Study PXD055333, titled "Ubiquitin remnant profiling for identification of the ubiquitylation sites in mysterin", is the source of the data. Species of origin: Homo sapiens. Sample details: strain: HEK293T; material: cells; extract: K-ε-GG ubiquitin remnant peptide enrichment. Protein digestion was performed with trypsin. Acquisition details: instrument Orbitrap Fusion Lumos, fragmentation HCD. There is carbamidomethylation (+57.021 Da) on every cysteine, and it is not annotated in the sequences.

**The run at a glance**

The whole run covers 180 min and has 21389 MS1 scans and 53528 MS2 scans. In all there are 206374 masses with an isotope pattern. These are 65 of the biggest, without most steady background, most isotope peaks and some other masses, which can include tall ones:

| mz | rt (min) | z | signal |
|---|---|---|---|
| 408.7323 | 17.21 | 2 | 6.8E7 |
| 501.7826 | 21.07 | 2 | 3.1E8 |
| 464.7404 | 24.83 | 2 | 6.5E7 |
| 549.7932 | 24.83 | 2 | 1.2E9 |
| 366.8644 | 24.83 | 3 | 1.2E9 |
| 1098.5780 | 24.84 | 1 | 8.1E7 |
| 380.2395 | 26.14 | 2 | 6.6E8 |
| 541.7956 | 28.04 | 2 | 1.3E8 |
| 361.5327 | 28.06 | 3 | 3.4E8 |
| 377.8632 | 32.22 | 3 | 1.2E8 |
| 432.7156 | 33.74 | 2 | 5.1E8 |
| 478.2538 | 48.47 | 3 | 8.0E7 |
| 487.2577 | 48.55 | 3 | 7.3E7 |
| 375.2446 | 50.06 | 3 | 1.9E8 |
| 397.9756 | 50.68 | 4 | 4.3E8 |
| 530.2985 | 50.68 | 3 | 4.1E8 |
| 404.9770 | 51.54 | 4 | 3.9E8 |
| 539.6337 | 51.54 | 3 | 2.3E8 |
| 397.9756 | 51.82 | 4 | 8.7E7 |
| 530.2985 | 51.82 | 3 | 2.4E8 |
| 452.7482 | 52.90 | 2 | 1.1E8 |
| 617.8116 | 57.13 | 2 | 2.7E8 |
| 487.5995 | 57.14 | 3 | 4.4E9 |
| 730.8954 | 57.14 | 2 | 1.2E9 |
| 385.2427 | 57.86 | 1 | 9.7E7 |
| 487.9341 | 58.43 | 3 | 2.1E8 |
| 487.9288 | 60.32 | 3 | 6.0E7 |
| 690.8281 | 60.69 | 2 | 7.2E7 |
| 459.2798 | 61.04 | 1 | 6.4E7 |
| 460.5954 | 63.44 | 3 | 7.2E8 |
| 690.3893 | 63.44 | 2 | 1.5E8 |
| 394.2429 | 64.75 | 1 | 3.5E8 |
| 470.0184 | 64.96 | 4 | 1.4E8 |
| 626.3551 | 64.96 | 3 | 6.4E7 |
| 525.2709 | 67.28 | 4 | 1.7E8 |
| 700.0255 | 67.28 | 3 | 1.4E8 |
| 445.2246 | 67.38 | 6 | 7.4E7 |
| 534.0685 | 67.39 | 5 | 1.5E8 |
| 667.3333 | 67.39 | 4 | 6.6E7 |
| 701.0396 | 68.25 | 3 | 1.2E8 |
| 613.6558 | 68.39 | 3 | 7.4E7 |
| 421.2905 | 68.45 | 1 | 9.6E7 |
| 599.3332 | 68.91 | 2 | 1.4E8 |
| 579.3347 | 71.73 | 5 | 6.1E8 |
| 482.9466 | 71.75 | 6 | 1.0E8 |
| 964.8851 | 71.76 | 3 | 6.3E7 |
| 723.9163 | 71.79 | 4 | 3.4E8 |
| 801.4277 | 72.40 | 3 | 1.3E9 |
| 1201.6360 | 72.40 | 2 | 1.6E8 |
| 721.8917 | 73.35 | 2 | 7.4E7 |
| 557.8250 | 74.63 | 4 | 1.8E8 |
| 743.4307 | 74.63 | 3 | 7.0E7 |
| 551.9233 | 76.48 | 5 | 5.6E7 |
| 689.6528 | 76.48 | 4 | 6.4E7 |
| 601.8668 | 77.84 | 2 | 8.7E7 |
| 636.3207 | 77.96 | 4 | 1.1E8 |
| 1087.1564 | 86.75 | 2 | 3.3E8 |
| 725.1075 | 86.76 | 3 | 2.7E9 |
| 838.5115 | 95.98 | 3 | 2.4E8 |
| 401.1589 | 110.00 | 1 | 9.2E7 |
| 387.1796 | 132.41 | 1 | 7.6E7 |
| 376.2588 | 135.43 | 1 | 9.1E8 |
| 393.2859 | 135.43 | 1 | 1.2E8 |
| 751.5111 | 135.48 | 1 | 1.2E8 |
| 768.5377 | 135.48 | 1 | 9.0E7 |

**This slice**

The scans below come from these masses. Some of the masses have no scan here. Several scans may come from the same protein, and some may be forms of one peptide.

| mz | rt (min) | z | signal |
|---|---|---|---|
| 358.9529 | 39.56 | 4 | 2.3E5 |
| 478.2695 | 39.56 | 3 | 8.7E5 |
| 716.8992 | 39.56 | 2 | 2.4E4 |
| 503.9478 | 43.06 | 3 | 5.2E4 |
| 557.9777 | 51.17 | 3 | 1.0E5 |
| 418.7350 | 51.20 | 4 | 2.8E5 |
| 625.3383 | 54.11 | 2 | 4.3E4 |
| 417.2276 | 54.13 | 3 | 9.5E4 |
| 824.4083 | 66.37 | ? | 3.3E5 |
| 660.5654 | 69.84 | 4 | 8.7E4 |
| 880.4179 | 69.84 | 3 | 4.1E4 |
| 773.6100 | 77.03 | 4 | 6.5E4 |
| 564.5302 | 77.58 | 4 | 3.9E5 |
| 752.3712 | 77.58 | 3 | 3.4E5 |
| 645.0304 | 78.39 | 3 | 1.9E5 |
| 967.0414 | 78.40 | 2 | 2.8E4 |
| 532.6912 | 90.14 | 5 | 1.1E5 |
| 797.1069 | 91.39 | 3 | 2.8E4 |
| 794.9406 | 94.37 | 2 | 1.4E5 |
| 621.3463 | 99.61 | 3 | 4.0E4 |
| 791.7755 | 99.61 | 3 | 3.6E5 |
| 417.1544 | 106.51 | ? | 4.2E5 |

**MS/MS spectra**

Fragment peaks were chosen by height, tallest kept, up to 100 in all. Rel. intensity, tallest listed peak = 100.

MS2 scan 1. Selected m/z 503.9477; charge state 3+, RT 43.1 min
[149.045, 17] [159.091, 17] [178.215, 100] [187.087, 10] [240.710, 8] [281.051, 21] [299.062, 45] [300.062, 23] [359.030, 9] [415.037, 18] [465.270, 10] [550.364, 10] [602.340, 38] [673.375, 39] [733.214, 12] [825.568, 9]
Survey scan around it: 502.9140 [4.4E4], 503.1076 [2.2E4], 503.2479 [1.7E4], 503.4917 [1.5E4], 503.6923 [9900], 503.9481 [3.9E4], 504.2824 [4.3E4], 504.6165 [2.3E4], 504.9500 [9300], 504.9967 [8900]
Potential peptides:
1. IIHTSVWAGQK[GG]R (low)
Matched peaks: 159.091: W immonium; 602.340: y4; 673.375: y5

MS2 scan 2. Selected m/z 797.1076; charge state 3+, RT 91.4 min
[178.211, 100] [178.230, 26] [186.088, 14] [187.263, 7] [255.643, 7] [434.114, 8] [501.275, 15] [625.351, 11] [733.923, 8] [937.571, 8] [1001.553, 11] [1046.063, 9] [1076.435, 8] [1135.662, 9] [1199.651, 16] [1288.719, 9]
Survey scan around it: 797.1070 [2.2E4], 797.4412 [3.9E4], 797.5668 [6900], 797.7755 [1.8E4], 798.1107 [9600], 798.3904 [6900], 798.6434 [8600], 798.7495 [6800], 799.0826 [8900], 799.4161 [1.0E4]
Potential peptides:
1. ANIPWK[GG]VPGLPTPIENM[Oxidation]ILR (low)
Matched peaks: 186.088: b2; 501.275: y8^2; 625.351: int(PWK[GG]V); 1001.553: y8; 1046.063: y17^2; 1199.651: y10

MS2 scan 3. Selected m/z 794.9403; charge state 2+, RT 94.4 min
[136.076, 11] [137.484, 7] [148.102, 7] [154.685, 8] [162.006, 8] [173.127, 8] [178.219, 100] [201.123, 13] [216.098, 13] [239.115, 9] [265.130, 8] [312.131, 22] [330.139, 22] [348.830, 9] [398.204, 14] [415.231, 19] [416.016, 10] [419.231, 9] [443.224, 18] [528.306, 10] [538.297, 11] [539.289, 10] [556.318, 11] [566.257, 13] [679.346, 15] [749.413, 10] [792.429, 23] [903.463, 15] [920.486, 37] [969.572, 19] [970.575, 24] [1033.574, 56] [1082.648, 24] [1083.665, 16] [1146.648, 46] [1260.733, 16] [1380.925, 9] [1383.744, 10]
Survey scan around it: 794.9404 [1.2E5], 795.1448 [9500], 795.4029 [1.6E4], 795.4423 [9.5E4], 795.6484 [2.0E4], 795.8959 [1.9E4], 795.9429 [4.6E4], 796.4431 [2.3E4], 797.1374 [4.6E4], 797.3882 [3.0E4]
Potential peptides:
1. GGSQILLQLLM[Oxidation]NASK (very high)
Matched peaks: 216.098: int(SQ); 312.131: b4-18; 330.139: b4; 415.231: a5; 419.231: y4; 443.224: b5; 538.297: b6-18; 539.289: b6-17; 556.318: b6; 566.257: y5; 679.346: y6; 792.429: y7; 903.463: y8-17; 920.486: y8; 969.572: y9-64; 1033.574: y9; 1146.648: y10

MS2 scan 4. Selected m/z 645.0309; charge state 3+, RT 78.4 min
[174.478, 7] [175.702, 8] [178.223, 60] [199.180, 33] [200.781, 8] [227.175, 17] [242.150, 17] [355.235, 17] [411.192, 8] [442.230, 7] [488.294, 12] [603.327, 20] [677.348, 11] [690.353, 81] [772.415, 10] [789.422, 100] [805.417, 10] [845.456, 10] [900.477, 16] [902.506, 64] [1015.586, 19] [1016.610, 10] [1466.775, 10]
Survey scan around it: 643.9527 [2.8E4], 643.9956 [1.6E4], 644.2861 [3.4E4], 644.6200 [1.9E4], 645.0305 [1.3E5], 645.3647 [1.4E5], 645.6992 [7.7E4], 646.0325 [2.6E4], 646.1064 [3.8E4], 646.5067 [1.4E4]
Potential peptides:
1. ILQIAESYLIVSDK[GG]AR (very high)
Matched peaks: 199.180: a2; 227.175: b2; 242.150: int(LQ); 355.235: b3; 442.230: int(QIAE); 488.294: y3; 690.353: y5; 789.422: y6; 900.477: b8-18; 902.506: y7; 1015.586: y8

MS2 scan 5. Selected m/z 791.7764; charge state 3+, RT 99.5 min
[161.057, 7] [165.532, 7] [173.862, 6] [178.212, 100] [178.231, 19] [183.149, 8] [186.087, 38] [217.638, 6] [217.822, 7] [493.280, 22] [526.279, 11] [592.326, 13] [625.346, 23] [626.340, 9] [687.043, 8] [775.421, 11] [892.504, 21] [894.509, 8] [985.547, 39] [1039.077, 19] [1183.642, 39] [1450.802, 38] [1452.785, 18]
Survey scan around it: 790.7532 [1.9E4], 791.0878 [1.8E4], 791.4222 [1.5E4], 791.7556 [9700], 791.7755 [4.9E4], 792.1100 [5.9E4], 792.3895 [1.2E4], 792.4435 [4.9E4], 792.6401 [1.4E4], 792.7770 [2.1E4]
Potential peptides:
1. ANIPWK[GG]VPGLPTPIENMILR (high)
Matched peaks: 186.087: b2; 493.280: y8^2; 526.279: int(PWK[GG]); 592.326: y10^2; 625.346: int(PWK[GG]V); 775.421: y6; 985.547: y8; 1183.642: y10; 1450.802: y13

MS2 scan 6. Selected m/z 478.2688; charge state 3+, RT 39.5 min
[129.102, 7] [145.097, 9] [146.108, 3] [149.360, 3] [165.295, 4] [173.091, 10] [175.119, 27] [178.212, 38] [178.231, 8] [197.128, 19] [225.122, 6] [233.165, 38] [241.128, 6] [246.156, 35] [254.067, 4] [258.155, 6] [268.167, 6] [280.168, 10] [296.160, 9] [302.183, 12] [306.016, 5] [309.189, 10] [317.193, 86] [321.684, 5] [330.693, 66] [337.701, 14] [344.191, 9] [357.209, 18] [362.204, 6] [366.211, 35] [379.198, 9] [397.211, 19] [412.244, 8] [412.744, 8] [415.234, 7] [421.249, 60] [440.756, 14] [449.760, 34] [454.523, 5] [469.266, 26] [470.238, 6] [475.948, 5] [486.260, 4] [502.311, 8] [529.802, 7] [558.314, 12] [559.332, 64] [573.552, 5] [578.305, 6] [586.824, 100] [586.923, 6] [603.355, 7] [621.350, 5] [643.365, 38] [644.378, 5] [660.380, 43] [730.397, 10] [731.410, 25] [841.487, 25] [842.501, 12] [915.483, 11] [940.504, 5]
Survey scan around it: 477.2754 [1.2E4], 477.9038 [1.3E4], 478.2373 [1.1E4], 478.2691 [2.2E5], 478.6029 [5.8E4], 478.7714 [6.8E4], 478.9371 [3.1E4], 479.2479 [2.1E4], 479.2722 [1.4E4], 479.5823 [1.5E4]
Potential peptides:
1. FITRPDVK[GG]QSK (high)
2. FITRPDVKQSK[GG] (very low)
Same sequence; the site is what is uncertain.
Matched peaks (first sequence): 129.102: y1-18; 173.091: y3-17^2; 233.165: a2; 344.191: b3-18; 362.204: b3; 415.234: b7^2; 470.238: int(TRPD); 578.305: y9-17^2; 586.824: y9^2; 643.365: y10^2; 730.397: b6; 915.483: y7

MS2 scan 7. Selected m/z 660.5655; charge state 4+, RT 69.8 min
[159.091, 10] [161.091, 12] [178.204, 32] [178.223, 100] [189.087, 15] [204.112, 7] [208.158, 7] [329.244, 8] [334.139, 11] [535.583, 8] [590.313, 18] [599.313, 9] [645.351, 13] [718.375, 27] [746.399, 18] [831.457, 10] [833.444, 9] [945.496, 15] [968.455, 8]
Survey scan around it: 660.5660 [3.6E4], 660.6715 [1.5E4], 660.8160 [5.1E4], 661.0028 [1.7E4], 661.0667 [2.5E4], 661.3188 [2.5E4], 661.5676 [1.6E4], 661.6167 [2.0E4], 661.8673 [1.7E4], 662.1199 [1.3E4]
Potential peptides:
1. TSYEEFTHK[GG]DGVWNLQNEVTK (high)
Matched peaks: 159.091: W immonium; 161.091: a2; 189.087: b2; 334.139: b3-18; 590.313: y5; 718.375: y6; 831.457: y7; 945.496: y8

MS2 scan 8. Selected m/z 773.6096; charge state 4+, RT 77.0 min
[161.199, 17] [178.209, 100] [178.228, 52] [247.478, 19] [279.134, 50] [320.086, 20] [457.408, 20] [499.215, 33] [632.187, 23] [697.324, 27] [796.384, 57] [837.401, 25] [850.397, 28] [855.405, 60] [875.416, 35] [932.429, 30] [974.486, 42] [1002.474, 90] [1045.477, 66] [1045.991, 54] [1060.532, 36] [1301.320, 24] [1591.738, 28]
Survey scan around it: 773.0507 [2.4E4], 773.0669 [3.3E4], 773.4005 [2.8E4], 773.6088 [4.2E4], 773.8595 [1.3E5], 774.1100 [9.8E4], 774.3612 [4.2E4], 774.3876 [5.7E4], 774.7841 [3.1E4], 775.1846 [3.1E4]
Potential peptides:
1. SEHGPISFFPESGQPECLK[GG]EMNLESK (low)
Matched peaks: 499.215: int(PESGQ); 697.324: y17^3; 796.384: y12^2; 837.401: b8-18; 850.397: y7; 855.405: b8; 932.429: y15^2; 1002.474: b9; 1045.477: y17^2; 1591.738: y12

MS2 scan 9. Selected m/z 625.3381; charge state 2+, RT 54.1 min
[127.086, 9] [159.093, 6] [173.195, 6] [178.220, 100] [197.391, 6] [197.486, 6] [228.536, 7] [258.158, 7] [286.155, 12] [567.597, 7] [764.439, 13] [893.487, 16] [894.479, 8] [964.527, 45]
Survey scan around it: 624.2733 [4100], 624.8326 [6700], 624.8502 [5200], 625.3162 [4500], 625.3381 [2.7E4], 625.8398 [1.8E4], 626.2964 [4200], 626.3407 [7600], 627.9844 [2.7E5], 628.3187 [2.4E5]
Potential peptides:
1. VWAEYALK[GG]R (high)
Matched peaks: 159.093: W immonium; 258.158: a2; 286.155: b2; 764.439: y5; 893.487: y6; 964.527: y7

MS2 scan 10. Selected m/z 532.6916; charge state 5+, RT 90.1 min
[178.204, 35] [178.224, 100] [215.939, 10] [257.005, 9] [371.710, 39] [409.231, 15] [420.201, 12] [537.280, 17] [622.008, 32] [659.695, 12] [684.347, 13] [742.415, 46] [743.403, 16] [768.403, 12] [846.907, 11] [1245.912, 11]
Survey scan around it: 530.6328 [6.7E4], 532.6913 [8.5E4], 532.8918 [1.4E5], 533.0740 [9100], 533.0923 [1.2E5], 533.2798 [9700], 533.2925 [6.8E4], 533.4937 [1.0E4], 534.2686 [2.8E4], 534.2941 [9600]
Potential peptides:
1. AHAASVFLTLLHFDSPPIPHVPHR (low)
Matched peaks: 371.710: y6^2; 409.231: y3; 420.201: b5-18; 537.280: b6; 684.347: b7; 742.415: y6; 768.403: y13^2

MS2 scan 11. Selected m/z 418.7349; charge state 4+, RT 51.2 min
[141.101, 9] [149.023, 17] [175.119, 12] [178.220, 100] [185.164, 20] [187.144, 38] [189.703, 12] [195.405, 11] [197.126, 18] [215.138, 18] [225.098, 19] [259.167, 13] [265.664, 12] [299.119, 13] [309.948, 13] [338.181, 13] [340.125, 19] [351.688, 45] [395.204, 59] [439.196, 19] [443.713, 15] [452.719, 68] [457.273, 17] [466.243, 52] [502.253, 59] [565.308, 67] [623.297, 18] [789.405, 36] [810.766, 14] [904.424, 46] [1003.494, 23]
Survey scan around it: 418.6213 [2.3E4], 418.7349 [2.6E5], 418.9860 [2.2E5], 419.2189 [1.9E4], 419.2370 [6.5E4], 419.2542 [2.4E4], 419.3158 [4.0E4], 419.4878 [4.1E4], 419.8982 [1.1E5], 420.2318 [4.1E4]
Potential peptides:
1. LTK[GG]LVVDSHVQYR (very high)
Matched peaks: 175.119: y1; 187.144: a2; 197.126: b2-18; 215.138: b2; 225.098: int(SH); 338.181: y2; 340.125: int(DSH); 351.688: y5^2; 395.204: y6^2; 439.196: int(VDSH); 443.713: y7-18^2; 452.719: y7^2; 457.273: b3; 466.243: y3; 502.253: y8^2; 565.308: y4; 789.405: y6; 904.424: y7; 1003.494: y8

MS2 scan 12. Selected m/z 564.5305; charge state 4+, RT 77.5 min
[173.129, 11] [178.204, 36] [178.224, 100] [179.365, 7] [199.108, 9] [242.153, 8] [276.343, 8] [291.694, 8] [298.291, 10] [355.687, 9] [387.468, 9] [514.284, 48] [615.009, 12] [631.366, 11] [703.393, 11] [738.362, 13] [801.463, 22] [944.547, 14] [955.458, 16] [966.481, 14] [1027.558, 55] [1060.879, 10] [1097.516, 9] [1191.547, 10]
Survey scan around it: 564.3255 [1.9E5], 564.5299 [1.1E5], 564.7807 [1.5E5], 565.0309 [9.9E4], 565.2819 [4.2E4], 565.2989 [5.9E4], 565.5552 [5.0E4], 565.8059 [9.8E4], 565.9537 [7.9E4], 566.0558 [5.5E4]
Potential peptides:
1. AAVMHDILDMMPEGIK[GG]QNK (high)
Matched peaks: 242.153: b3; 514.284: y8^2; 631.366: y4; 738.362: b7; 801.463: y6; 966.481: b9; 1027.558: y8; 1097.516: b10

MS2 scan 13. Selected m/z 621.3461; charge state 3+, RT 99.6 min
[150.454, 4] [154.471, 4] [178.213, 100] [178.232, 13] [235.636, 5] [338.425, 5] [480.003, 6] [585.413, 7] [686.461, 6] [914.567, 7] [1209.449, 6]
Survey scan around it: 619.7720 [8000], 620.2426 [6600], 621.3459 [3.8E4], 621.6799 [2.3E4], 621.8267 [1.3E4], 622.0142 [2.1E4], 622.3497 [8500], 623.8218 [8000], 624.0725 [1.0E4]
Potential peptides:
1. K[GG]AAMTSLMDLTLLLAR (low)
Matched peaks: 585.413: y5; 686.461: y6; 914.567: y8

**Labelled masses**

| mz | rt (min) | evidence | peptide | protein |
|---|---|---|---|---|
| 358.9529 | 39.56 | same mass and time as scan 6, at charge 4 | FITRPDVK[GG]QSK (site uncertain) | TBCD |
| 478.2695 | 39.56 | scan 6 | FITRPDVK[GG]QSK (site uncertain) | TBCD |
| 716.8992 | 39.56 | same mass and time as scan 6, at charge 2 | FITRPDVK[GG]QSK (site uncertain) | TBCD |
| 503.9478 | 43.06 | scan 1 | IIHTSVWAGQK[GG]R (uncertain) | PRPF8, if the peptide is right |
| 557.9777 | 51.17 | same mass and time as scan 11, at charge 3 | LTK[GG]LVVDSHVQYR | PRPF8 |
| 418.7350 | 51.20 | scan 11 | LTK[GG]LVVDSHVQYR | PRPF8 |
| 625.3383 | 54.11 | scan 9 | VWAEYALK[GG]R | PRPF8 |
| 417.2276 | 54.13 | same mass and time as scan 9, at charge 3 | VWAEYALK[GG]R | PRPF8 |
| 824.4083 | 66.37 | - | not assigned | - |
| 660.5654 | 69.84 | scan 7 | TSYEEFTHK[GG]DGVWNLQNEVTK | PRPF8 |
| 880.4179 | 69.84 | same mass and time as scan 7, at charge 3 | TSYEEFTHK[GG]DGVWNLQNEVTK | PRPF8 |
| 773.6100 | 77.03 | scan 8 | SEHGPISFFPESGQPECLK[GG]EMNLESK (uncertain) | ZNF512, if the peptide is right |
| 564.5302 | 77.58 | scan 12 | AAVMHDILDMMPEGIK[GG]QNK | PRPF8 |
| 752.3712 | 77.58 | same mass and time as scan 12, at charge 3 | AAVMHDILDMMPEGIK[GG]QNK | PRPF8 |
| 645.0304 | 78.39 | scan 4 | ILQIAESYLIVSDK[GG]AR | TBCD |
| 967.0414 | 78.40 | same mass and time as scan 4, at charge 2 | ILQIAESYLIVSDK[GG]AR | TBCD |
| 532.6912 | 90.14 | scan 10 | AHAASVFLTLLHFDSPPIPHVPHR (uncertain) | TBCD, if the peptide is right |
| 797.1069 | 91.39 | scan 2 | ANIPWK[GG]VPGLPTPIENM[Oxidation]ILR (uncertain) | PRPF8, if the peptide is right |
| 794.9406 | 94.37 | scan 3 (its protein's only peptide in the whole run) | GGSQILLQLLM[Oxidation]NASK | AGTPBP1 (rests on one peptide) |
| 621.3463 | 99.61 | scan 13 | K[GG]AAMTSLMDLTLLLAR (uncertain) | TBCD, if the peptide is right |
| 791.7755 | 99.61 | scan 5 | ANIPWK[GG]VPGLPTPIENMILR | PRPF8 |
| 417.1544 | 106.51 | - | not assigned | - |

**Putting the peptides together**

- Scans 4 and 6: 2 peptides of Tubulin-specific chaperone D (TBCD, Q9BTW9). These scans cover residues 189-204 and 214-224 of its 1192 residues. Scans 10 and 13 may belong here too.
- Scans 5, 7, 9, 11 and 12: 5 peptides of Pre-mRNA-processing-splicing factor 8 (PRPF8, Q6P2Q9). These scans cover residues 553-565, 687-705, 722-741, 1202-1222 and 1385-1393 of its 2335 residues. Scans 1 and 2 may belong here too.